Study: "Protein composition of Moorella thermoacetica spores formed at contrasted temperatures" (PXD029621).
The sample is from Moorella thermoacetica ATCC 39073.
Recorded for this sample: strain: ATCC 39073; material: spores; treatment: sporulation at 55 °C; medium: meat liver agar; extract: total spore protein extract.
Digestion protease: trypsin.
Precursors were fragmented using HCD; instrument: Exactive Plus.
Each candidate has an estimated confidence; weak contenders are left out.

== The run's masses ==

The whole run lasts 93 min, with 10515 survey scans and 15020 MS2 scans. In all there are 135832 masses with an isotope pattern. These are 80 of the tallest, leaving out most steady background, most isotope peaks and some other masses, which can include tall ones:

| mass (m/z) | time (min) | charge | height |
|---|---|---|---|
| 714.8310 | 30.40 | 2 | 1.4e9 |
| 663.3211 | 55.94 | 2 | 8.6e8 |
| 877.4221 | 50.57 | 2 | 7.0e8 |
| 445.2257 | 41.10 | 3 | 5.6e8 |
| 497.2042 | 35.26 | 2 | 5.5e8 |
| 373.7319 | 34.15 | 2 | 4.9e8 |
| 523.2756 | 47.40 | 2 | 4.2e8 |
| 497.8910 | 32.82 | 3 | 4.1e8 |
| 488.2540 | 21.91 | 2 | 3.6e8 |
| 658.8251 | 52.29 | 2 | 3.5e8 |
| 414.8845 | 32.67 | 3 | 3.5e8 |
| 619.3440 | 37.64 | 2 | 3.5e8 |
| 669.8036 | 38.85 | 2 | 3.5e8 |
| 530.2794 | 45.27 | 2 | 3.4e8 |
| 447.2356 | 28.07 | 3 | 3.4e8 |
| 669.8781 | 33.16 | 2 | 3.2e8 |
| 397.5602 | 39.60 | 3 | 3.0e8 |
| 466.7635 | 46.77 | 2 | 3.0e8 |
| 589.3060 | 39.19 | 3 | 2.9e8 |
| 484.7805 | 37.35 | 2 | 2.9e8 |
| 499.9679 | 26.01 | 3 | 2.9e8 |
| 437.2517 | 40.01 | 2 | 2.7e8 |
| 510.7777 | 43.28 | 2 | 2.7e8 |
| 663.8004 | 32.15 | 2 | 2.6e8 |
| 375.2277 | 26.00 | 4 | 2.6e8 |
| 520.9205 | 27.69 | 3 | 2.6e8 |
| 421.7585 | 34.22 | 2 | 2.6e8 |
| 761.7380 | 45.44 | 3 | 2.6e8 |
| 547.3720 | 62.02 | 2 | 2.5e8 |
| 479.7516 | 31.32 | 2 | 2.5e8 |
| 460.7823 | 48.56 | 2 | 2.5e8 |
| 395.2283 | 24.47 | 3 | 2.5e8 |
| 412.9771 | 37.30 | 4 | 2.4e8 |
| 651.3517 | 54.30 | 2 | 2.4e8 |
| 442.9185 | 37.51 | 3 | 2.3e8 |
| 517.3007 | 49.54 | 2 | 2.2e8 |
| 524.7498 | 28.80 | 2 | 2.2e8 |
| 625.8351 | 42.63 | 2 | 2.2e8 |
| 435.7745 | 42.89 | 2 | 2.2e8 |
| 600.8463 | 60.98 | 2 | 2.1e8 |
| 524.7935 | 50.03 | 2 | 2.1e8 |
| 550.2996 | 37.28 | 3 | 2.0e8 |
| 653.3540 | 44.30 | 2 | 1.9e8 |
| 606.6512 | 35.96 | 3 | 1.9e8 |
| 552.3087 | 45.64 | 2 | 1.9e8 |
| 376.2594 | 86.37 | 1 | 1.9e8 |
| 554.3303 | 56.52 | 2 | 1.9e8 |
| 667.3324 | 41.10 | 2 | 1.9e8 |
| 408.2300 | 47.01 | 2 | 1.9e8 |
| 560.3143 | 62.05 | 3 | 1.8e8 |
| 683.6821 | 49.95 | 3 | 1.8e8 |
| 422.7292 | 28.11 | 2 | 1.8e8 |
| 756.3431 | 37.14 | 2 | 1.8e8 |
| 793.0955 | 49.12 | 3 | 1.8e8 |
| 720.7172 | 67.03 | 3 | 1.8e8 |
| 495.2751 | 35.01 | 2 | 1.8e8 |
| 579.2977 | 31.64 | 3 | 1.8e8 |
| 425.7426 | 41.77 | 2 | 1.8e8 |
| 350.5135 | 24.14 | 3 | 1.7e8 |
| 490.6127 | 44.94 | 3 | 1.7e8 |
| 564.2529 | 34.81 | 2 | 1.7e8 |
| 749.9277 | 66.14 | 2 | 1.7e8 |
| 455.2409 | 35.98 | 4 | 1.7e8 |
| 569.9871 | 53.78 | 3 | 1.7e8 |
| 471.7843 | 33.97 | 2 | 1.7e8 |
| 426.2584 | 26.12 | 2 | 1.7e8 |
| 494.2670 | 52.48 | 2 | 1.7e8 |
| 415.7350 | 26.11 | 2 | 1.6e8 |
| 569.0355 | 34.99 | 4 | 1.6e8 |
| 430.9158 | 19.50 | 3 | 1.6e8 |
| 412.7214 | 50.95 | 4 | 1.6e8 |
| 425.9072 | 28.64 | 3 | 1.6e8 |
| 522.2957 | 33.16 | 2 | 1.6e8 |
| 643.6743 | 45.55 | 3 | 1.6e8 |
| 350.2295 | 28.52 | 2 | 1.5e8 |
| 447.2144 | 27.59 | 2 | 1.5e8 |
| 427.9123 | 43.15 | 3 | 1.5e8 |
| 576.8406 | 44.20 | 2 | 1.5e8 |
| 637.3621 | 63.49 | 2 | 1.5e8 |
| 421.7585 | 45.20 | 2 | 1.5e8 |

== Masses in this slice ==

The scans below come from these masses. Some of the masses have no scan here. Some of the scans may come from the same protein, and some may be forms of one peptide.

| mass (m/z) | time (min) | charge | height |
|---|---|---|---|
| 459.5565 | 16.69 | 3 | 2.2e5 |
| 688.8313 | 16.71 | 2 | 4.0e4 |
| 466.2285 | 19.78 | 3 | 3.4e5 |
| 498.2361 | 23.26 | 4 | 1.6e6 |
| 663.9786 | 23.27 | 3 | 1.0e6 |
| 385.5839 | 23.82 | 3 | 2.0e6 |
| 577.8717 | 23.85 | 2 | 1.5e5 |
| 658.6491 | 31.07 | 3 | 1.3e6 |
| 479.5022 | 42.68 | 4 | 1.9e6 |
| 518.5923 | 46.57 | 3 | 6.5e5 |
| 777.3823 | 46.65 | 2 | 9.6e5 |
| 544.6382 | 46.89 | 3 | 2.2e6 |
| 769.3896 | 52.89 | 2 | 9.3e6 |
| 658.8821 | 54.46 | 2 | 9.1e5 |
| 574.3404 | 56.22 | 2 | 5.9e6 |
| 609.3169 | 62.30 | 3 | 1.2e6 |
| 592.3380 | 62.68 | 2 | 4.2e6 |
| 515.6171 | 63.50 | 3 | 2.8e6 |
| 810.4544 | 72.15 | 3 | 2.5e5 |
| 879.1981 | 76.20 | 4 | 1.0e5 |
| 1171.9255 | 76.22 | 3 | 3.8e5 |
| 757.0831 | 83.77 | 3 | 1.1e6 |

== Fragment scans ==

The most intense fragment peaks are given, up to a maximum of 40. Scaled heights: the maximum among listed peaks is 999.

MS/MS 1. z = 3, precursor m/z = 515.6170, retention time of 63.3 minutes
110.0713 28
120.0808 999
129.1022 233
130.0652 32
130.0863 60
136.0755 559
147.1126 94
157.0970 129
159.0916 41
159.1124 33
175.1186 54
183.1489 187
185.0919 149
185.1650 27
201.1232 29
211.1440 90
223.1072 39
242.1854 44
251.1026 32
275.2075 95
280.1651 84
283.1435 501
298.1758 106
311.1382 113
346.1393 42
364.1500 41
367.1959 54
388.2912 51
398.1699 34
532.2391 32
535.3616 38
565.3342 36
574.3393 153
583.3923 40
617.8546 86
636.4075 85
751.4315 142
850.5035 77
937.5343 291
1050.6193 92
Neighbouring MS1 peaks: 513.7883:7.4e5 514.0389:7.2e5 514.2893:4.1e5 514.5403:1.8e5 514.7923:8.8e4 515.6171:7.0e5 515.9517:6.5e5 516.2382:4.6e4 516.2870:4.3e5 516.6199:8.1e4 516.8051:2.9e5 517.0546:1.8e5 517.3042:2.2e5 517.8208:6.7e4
Peptide call: FYSPLSVDTFLKK [almost certain, 99%]
Source protein: Histidinol dehydrogenase (hisD, Q2RGV8)
Annotation:
y1 147.1126
y2 275.2075
y3 388.2912
y4 535.3616
y5 636.4075
y6 751.4315
y7 850.5035
y8 937.5343
y9 1050.6193
y10²⁺ 574.3393
y11²⁺ 617.8546
b2 311.1382
b3 398.1699
y1-H2O 129.1022
y1-NH3 130.0863
y10-H2O²⁺ 565.3342
a2 283.1435
int SP-CO 157.0970
int PL-CO 183.1489
int SP 185.0919
int LS 201.1232
int PL 211.1440
int YS-CO 223.1072
int LK 242.1854
int YS 251.1026
int SPL-H2O 280.1651
int SPL 298.1758
int DTF-H2O 346.1393
int DTF 364.1500
F immonium 120.0808
Y immonium 136.0755

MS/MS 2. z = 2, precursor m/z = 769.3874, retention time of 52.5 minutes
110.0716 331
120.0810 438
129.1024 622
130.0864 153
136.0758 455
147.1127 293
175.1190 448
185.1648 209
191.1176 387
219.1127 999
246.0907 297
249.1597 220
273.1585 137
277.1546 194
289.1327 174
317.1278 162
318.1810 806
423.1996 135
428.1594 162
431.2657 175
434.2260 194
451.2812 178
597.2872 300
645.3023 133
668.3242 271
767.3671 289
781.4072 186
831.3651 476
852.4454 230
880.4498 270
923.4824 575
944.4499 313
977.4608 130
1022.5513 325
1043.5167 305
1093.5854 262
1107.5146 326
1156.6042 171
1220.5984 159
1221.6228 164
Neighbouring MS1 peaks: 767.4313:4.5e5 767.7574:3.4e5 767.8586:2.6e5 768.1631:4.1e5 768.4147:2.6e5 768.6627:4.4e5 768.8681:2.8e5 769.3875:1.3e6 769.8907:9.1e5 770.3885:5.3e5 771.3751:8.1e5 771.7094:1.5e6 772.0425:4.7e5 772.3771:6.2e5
Peptide call: MGGAQAVAALAYGTEK [almost certain, 99%]
Source protein: Histidinol dehydrogenase (hisD, Q2RGV8)
Annotation:
y1 147.1127
y4 434.2260
y5 597.2872
y6 668.3242
y7 781.4072
y8 852.4454
y9 923.4824
y10 1022.5513
y11 1093.5854
b3 246.0907
b4 317.1278
y1-H2O 129.1024
y1-NH3 130.0864
b5-NH3 428.1594
a4 289.1327
Y immonium 136.0758

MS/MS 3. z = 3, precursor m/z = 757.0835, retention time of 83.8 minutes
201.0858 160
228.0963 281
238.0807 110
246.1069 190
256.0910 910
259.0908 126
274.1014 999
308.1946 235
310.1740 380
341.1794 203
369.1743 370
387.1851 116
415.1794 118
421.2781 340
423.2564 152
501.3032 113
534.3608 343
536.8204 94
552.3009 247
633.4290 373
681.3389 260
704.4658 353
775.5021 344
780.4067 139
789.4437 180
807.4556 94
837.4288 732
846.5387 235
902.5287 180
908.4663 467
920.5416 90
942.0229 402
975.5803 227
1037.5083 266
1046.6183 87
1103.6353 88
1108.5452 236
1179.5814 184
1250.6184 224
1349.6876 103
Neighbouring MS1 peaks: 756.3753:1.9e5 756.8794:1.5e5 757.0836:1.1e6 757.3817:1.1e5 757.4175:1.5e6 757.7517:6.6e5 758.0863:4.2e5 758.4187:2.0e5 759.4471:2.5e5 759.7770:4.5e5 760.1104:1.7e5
Peptide call: DGTLPPLLLVAAAEAGVEEIYK [almost certain, 99%]
Source protein: Histidinol dehydrogenase (hisD, Q2RGV8)
Annotation:
y2 310.1740
y3 423.2564
y4 552.3009
y5 681.3389
y6 780.4067
y7 837.4288
y8 908.4663
y9 1037.5083
y10 1108.5452
y11 1179.5814
y12 1250.6184
y13 1349.6876
y18²⁺ 942.0229
b3 274.1014
b4 387.1851
b8 807.4556
b9 920.5416
b3-H2O 256.0910
b4-H2O 369.1743
b8-H2O 789.4437
b9-H2O 902.5287
a3 246.1069
int AE 201.0858
int EE 259.0908
int LPP 308.1946
int GVEE 415.1794
int LPPL 421.2781
int PPLLL 534.3608
int PPLLLV 633.4290

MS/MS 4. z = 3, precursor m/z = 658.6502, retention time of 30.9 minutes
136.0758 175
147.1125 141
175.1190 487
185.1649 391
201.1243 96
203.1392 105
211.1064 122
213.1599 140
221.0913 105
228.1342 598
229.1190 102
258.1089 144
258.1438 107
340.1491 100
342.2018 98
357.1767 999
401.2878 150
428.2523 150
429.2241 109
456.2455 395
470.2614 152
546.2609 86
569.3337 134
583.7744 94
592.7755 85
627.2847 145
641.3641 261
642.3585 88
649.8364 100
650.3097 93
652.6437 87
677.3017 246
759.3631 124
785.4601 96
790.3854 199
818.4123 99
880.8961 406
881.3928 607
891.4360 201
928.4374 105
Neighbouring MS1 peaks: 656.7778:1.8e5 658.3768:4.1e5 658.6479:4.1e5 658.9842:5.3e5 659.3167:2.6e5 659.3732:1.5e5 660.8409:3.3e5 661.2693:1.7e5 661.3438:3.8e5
Peptide call: YGVHGMTVTHTLGC[Carbamidomethyl]GQQK [highly likely, 90%]
Source protein: Nitrogen regulatory protein P-II (Moth_0193, Q2RM11)
Annotation:
y1 147.1125
y6 677.3017
y7 790.3854
y8 891.4360
y14²⁺ 759.3631
b2 221.0913
b11²⁺ 592.7755
y2-NH3 258.1438
b9-H2O 928.4374
b11-H2O²⁺ 583.7744
parent-H2O³⁺ 652.6437
Y immonium 136.0758

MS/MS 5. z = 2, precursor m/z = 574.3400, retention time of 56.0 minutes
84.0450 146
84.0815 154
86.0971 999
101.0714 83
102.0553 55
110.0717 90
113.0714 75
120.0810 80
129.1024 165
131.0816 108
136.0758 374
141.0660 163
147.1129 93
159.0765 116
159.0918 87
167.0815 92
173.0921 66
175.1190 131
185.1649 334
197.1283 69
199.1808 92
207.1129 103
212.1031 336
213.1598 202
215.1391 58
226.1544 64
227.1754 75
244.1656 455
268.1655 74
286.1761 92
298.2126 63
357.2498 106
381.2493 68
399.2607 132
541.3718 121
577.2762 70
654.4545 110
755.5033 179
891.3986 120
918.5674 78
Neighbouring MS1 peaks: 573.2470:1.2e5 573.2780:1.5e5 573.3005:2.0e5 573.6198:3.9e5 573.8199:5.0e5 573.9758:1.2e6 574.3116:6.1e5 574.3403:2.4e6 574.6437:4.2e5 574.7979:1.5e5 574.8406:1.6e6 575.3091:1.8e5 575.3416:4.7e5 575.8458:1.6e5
Peptide call: GTAYTIALLPK [almost certain, 99%]
Source protein: Nitrogen regulatory protein P-II (Moth_0193, Q2RM11)
Annotation:
y1 147.1129
y2 244.1656
y3 357.2498
y5 541.3718
y6 654.4545
y7 755.5033
y8 918.5674
b2 159.0765
y1-H2O 129.1024
y2-H2O 226.1544
b2-H2O 141.0660
b3-H2O 212.1031
a2 131.0816
int TA 173.0921
int TI-H2O 197.1283
int LL-CO 199.1808
int TI 215.1391
int LL 227.1754
int TIA-H2O 268.1655
int TIA 286.1761
int IAL 298.2126
int TIAL 399.2607
K-NH3 immonium 84.0815
L/I immonium 86.0971
Y immonium 136.0758

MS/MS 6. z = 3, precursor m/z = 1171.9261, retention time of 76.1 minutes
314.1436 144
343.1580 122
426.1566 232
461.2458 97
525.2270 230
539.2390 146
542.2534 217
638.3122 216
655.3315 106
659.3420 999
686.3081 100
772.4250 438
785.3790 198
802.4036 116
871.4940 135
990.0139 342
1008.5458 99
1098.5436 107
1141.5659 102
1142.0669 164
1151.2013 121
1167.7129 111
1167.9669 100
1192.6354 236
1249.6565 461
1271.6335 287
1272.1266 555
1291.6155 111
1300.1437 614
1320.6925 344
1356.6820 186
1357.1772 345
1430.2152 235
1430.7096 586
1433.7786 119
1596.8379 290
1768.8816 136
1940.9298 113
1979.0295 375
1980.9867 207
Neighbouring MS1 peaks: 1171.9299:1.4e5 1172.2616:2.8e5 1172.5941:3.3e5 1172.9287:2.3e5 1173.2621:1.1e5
Peptide call: VENAGAIFLGPYSSEPLGDYLAGPSHVLPTGGTAR [almost certain, 99%]
Source protein: Histidinol dehydrogenase (hisD, Q2RGV8)
Annotation:
y5 461.2458
y7 659.3420
y8 772.4250
y9 871.4940
y10 1008.5458
y12 1192.6354
y13 1249.6565
y14 1320.6925
y15 1433.7786
y16 1596.8379
y18 1768.8816
y20 1979.0295
y20²⁺ 990.0139
y23²⁺ 1141.5659
y25²⁺ 1271.6335
y26²⁺ 1300.1437
y27²⁺ 1356.6820
y28²⁺ 1430.2152
b3 343.1580
b6 542.2534
b7 655.3315
b8 802.4036
y26-NH3²⁺ 1291.6155
b6-NH3 525.2270
b7-NH3 638.3122
b8-NH3 785.3790
int NAGA 314.1436
y23²⁺+i 1142.0669
y25²⁺+i 1272.1266
y27²⁺+i 1357.1772
y28²⁺+i 1430.7096

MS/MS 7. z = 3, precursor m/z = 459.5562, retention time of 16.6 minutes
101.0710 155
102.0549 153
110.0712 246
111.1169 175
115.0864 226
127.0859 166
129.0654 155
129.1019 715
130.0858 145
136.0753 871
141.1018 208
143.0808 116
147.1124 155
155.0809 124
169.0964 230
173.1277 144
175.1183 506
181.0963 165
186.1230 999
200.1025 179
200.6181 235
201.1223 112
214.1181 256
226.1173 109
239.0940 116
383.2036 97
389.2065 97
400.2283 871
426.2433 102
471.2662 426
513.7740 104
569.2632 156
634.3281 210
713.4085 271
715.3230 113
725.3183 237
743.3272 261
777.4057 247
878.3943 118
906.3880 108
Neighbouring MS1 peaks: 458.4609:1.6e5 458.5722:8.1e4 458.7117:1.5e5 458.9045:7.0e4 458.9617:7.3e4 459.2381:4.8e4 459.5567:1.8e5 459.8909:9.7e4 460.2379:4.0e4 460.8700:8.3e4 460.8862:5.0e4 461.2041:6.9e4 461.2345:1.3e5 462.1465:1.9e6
Peptide call: RPGEESSYAPQR [highly likely, 90%]
Source protein: Copper-sensing transcriptional repressor CsoR (Moth_1674, Q2RHW3)
Annotation:
y1 175.1183
y3 400.2283
y3²⁺ 200.6181
y4 471.2662
y5 634.3281
b5 569.2632
b7 743.3272
b8 906.3880
y3-NH3 383.2036
b7-H2O 725.3183
a8 878.3943
Q immonium 101.0710
E immonium 102.0549
Y immonium 136.0753
y3²⁺+i 201.1223

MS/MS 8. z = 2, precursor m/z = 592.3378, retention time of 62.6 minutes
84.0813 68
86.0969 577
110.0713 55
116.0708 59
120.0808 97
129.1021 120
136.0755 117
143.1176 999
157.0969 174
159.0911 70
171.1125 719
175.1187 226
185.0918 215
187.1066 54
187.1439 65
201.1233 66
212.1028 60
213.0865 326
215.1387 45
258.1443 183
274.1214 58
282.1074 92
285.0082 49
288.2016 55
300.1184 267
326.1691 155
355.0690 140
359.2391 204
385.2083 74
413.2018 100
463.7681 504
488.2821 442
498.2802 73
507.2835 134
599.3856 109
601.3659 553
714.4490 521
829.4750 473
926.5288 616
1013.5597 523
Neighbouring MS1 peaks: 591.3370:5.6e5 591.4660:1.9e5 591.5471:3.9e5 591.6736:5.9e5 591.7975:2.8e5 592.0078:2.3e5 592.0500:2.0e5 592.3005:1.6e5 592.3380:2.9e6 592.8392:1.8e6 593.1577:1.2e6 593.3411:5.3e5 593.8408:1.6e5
Peptide call: AVSPDLLEALR [almost certain, 99%]
Source protein: Histidinol dehydrogenase (hisD, Q2RGV8)
Annotation:
y1 175.1187
y2 288.2016
y3 359.2391
y4 488.2821
y5 601.3659
y6 714.4490
y7 829.4750
y8 926.5288
y8²⁺ 463.7681
y9 1013.5597
y9²⁺ 507.2835
b2 171.1125
b3 258.1443
y9-H2O²⁺ 498.2802
a2 143.1176
int SP-CO 157.0969
int SP 185.0918
int VS 187.1066
int PD 213.0865
int SPD-H2O 282.1074
int SPD 300.1184
int PDL 326.1691
int SPDL 413.2018
L/I immonium 86.0969

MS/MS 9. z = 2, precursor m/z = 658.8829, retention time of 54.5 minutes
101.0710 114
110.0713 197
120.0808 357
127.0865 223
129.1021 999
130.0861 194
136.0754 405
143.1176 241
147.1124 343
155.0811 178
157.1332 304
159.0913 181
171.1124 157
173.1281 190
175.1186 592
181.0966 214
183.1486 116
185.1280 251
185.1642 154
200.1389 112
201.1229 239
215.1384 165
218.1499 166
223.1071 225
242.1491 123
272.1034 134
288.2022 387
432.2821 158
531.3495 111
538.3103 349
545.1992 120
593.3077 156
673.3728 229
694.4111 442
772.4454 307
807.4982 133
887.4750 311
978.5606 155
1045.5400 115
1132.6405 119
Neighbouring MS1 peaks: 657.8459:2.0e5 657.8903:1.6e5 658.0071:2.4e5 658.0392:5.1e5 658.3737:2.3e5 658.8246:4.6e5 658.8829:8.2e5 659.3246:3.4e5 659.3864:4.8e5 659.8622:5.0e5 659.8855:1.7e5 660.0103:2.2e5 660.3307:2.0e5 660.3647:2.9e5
Peptide call: IAGPGNIYVTLAK [almost certain, 99%]
Source protein: Histidinol dehydrogenase (hisD, Q2RGV8)
Annotation:
y1 147.1124
y2 218.1499
y4 432.2821
y5 531.3495
y6 694.4111
y7 807.4982
y9 978.5606
y10²⁺ 538.3103
y11 1132.6405
b2 185.1280
b3 242.1491
y1-H2O 129.1021
y1-NH3 130.0861
y2-H2O 200.1389
y2-NH3 201.1229
a2 157.1332
Y immonium 136.0754

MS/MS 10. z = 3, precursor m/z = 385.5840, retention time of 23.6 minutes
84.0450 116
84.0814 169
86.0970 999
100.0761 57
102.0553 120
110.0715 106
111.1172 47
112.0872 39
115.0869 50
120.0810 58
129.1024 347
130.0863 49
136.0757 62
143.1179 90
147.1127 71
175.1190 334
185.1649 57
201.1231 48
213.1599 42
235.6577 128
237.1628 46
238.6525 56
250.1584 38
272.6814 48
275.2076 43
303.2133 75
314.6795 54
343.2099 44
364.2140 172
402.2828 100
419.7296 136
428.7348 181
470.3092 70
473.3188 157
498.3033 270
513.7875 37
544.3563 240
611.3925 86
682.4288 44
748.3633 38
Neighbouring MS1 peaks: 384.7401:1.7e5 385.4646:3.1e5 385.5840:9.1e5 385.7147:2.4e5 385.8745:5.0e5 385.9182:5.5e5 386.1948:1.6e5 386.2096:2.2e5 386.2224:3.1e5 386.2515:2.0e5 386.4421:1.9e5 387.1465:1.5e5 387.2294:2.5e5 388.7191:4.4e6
Peptide call: VREIIAAVKR [almost certain, 99%]
Source protein: Histidinol dehydrogenase (hisD, Q2RGV8)
Annotation:
y1 175.1190
y2 303.2133
y3 402.2828
y4 473.3188
y4²⁺ 237.1628
y5 544.3563
y5²⁺ 272.6814
b4 498.3033
b5 611.3925
b6 682.4288
b2-NH3²⁺ 120.0810
a4 470.3092
E-H2O immonium 84.0450
K-NH3 immonium 84.0814
L/I immonium 86.0970
E immonium 102.0553
R-NH3 immonium 112.0872

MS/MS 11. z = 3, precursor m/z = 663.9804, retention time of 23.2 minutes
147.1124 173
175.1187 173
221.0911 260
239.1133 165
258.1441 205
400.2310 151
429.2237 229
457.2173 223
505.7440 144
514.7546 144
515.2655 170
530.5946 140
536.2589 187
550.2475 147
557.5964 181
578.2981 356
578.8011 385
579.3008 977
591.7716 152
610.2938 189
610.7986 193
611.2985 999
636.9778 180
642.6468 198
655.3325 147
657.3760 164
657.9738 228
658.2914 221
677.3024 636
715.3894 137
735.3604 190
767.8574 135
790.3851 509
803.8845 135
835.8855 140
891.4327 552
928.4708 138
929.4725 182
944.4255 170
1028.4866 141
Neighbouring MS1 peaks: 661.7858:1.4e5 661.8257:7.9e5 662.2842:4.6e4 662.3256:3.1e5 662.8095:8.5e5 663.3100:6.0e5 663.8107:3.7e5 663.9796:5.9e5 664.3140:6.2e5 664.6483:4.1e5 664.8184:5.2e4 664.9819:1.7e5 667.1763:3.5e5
Against scan 4, this peptide measures about 15.99 Da heavier. Shared peaks include scan 4's b2, y1, y6, y7 and y8.
Peptide call: YGVHGM[Oxidation]TVTHTLGC[Carbamidomethyl]GQQK [highly likely, 90%]
Source protein: Nitrogen regulatory protein P-II (Moth_0193, Q2RM11)
Annotation:
y1 147.1124
y6 677.3024
y7 790.3851
y8 891.4327
y9 1028.4866
y9²⁺ 514.7546
y15²⁺ 835.8855
y15³⁺ 557.5964
b2 221.0911
b4 457.2173
b10²⁺ 550.2475
y2-NH3 258.1441
y9-H2O²⁺ 505.7440
y15-CH4SO²⁺ 803.8845
b9-H2O 944.4255
b11-H2O²⁺ 591.7716
a4 429.2237
parent-CH4SO³⁺ 642.6468
parent-H2O³⁺ 657.9738

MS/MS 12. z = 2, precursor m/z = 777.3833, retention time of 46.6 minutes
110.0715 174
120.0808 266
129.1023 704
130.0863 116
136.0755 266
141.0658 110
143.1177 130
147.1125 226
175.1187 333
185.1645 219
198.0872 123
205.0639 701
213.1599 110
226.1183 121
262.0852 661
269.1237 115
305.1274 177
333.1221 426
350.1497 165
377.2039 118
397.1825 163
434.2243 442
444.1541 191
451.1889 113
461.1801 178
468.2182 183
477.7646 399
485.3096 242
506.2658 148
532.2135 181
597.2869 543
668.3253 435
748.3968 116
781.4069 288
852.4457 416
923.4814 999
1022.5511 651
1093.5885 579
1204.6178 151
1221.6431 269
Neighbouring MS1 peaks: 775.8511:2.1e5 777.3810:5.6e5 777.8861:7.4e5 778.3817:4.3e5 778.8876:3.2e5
Compared with scan 2, the neutral mass is about 15.99 Da heavier. Recurring here: scan 2's y4, y5, y6, y7, y8, y9, y10 and y11. Shifted by that mass: scan 2's b3 to 262.0852, b4 to 333.1221.
Peptide call: M[Oxidation]GGAQAVAALAYGTEK [almost certain, 99%]
Source protein: Histidinol dehydrogenase (hisD, Q2RGV8)
Annotation:
y1 147.1125
y3 377.2039
y4 434.2243
y5 597.2869
y6 668.3253
y7 781.4069
y8 852.4457
y9 923.4814
y10 1022.5511
y11 1093.5885
y12 1221.6431
b2 205.0639
b3 262.0852
b4 333.1221
b5 461.1801
b6 532.2135
y1-H2O 129.1023
y1-NH3 130.0863
y12-NH3 1204.6178
b2-CH4SO 141.0658
b3-CH4SO 198.0872
b4-CH4SO 269.1237
b5-CH4SO 397.1825
b5-NH3 444.1541
b6-CH4SO 468.2182
a4 305.1274
Y immonium 136.0755

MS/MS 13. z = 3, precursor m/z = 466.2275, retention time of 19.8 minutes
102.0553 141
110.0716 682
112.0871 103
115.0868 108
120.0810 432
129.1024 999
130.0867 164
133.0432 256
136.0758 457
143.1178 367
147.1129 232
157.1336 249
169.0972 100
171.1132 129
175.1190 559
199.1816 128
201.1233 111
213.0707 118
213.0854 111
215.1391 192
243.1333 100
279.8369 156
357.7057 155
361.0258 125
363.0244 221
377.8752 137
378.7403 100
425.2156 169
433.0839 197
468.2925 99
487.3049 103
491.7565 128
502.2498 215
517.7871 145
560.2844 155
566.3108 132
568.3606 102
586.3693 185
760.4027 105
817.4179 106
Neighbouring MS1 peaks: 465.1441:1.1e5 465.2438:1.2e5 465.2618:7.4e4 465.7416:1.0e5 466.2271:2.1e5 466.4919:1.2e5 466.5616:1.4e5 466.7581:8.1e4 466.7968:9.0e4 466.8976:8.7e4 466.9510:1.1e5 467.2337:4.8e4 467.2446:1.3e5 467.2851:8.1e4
Peptide call: unknown

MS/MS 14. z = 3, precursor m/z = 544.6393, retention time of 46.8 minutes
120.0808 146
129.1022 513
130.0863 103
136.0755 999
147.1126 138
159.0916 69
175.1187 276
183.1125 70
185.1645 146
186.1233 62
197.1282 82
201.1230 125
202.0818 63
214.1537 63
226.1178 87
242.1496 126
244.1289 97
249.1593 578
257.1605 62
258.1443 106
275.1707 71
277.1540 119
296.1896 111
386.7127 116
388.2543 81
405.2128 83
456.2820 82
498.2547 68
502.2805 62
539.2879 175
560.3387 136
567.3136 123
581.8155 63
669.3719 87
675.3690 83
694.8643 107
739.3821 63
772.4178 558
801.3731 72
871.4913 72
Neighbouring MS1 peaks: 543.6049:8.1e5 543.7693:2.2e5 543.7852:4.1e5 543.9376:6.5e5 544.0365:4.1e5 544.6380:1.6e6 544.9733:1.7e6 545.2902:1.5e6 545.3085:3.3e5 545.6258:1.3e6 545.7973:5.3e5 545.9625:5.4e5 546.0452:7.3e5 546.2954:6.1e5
Peptide call: YLQLDKVPDTALQK [almost certain, 99%]
Source protein: N-terminal methylation protein (Moth_1551, Q2RI79)
Annotation:
y1 147.1126
y2 275.1707
y3 388.2543
y5 560.3387
y6 675.3690
y7 772.4178
y7²⁺ 386.7127
y8 871.4913
b2 277.1540
b3 405.2128
y1-H2O 129.1022
y1-NH3 130.0863
y2-H2O 257.1605
y2-NH3 258.1443
y12-H2O²⁺ 669.3719
a2 249.1593
int VP 197.1282
int LQ-CO 214.1537
int LQ 242.1496
int DK 244.1289
int LDKV 456.2820
int PDTAL 498.2547
Y immonium 136.0755

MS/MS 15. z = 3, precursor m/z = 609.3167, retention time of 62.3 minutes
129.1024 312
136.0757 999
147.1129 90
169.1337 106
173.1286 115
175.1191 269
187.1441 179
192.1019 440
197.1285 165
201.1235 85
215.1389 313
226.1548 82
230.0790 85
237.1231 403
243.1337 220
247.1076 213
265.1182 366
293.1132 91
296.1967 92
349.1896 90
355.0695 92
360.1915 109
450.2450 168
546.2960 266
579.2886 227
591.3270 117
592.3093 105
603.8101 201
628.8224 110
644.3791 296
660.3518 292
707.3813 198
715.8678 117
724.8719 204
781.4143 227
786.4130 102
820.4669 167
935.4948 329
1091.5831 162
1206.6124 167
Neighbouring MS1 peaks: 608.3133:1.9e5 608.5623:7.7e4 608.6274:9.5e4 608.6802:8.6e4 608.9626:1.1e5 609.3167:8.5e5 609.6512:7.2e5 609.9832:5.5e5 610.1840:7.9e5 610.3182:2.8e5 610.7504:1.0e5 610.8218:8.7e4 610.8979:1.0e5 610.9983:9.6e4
Peptide call: YTLELDGVDLKEAGFR [almost certain, 99%]
Source protein: Histidinol dehydrogenase (hisD, Q2RGV8)
Annotation:
y1 175.1191
y4 450.2450
y5 579.2886
y6 707.3813
y7 820.4669
y8 935.4948
y10 1091.5831
y10²⁺ 546.2960
y11 1206.6124
y11²⁺ 603.8101
y12²⁺ 660.3518
y13²⁺ 724.8719
y14²⁺ 781.4143
b2 265.1182
b2-H2O 247.1076
b3-H2O 360.1915
a2 237.1231
int TL-CO 187.1441
int TL-H2O 197.1285
int TL 215.1389
int LE 243.1337
Y immonium 136.0757

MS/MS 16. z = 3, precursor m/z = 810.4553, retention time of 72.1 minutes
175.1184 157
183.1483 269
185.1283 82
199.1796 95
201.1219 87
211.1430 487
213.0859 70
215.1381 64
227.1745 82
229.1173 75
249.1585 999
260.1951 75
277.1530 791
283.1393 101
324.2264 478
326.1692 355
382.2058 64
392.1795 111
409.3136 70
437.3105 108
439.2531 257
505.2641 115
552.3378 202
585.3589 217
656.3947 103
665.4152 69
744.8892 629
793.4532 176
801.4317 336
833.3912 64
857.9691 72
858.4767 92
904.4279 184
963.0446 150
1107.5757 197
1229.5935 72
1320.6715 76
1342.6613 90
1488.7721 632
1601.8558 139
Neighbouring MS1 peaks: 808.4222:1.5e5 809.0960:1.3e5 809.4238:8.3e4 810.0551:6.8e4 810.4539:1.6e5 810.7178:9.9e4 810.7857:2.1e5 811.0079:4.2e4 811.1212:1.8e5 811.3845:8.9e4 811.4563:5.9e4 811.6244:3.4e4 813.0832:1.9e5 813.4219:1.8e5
Peptide call: none found

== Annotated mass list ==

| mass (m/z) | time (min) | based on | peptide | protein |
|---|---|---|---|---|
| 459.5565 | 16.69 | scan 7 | RPGEESSYAPQR | Copper-sensing transcriptional repressor CsoR (Q2RHW3) |
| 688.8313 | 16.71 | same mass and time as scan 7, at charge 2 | RPGEESSYAPQR | Copper-sensing transcriptional repressor CsoR (Q2RHW3) |
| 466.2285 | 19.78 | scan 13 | unknown | - |
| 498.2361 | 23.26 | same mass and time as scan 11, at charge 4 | YGVHGM[Oxidation]TVTHTLGC[Carbamidomethyl]GQQK | Nitrogen regulatory protein P-II (Q2RM11) |
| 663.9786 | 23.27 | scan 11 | YGVHGM[Oxidation]TVTHTLGC[Carbamidomethyl]GQQK | Nitrogen regulatory protein P-II (Q2RM11) |
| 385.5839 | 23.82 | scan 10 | VREIIAAVKR | hisD |
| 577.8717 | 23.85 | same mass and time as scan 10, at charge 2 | VREIIAAVKR | hisD |
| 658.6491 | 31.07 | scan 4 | YGVHGMTVTHTLGC[Carbamidomethyl]GQQK | Nitrogen regulatory protein P-II (Q2RM11) |
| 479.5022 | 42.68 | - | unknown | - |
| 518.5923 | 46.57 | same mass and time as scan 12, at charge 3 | M[Oxidation]GGAQAVAALAYGTEK | hisD |
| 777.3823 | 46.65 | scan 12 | M[Oxidation]GGAQAVAALAYGTEK | hisD |
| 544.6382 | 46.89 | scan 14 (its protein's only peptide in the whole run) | YLQLDKVPDTALQK | N-terminal methylation protein (Q2RI79) (rests on one peptide) |
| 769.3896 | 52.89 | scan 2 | MGGAQAVAALAYGTEK | hisD |
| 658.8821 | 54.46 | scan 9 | IAGPGNIYVTLAK | hisD |
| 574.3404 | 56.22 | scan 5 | GTAYTIALLPK | Nitrogen regulatory protein P-II (Q2RM11) |
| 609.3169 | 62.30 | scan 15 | YTLELDGVDLKEAGFR | hisD |
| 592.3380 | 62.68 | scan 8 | AVSPDLLEALR | hisD |
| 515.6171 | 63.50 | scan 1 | FYSPLSVDTFLKK | hisD |
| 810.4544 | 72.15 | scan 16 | unknown | - |
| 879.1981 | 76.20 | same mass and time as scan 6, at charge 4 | VENAGAIFLGPYSSEPLGDYLAGPSHVLPTGGTAR | hisD |
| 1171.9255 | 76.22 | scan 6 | VENAGAIFLGPYSSEPLGDYLAGPSHVLPTGGTAR | hisD |
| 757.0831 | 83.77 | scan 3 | DGTLPPLLLVAAAEAGVEEIYK | hisD |

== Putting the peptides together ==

- Scans 1, 2, 3, 6, 8, 9, 10, 12 and 15: 8 peptides of Histidinol dehydrogenase (hisD, Q2RGV8). These scans cover residues 28-37, 46-61, 73-83, 160-197, 204-216 and 338-385 of its 424 residues.
- Scans 4, 5 and 11: 2 peptides of Nitrogen regulatory protein P-II (Moth_0193, Q2RM11). These scans cover residues 23-40 and 48-58 of its 112 residues.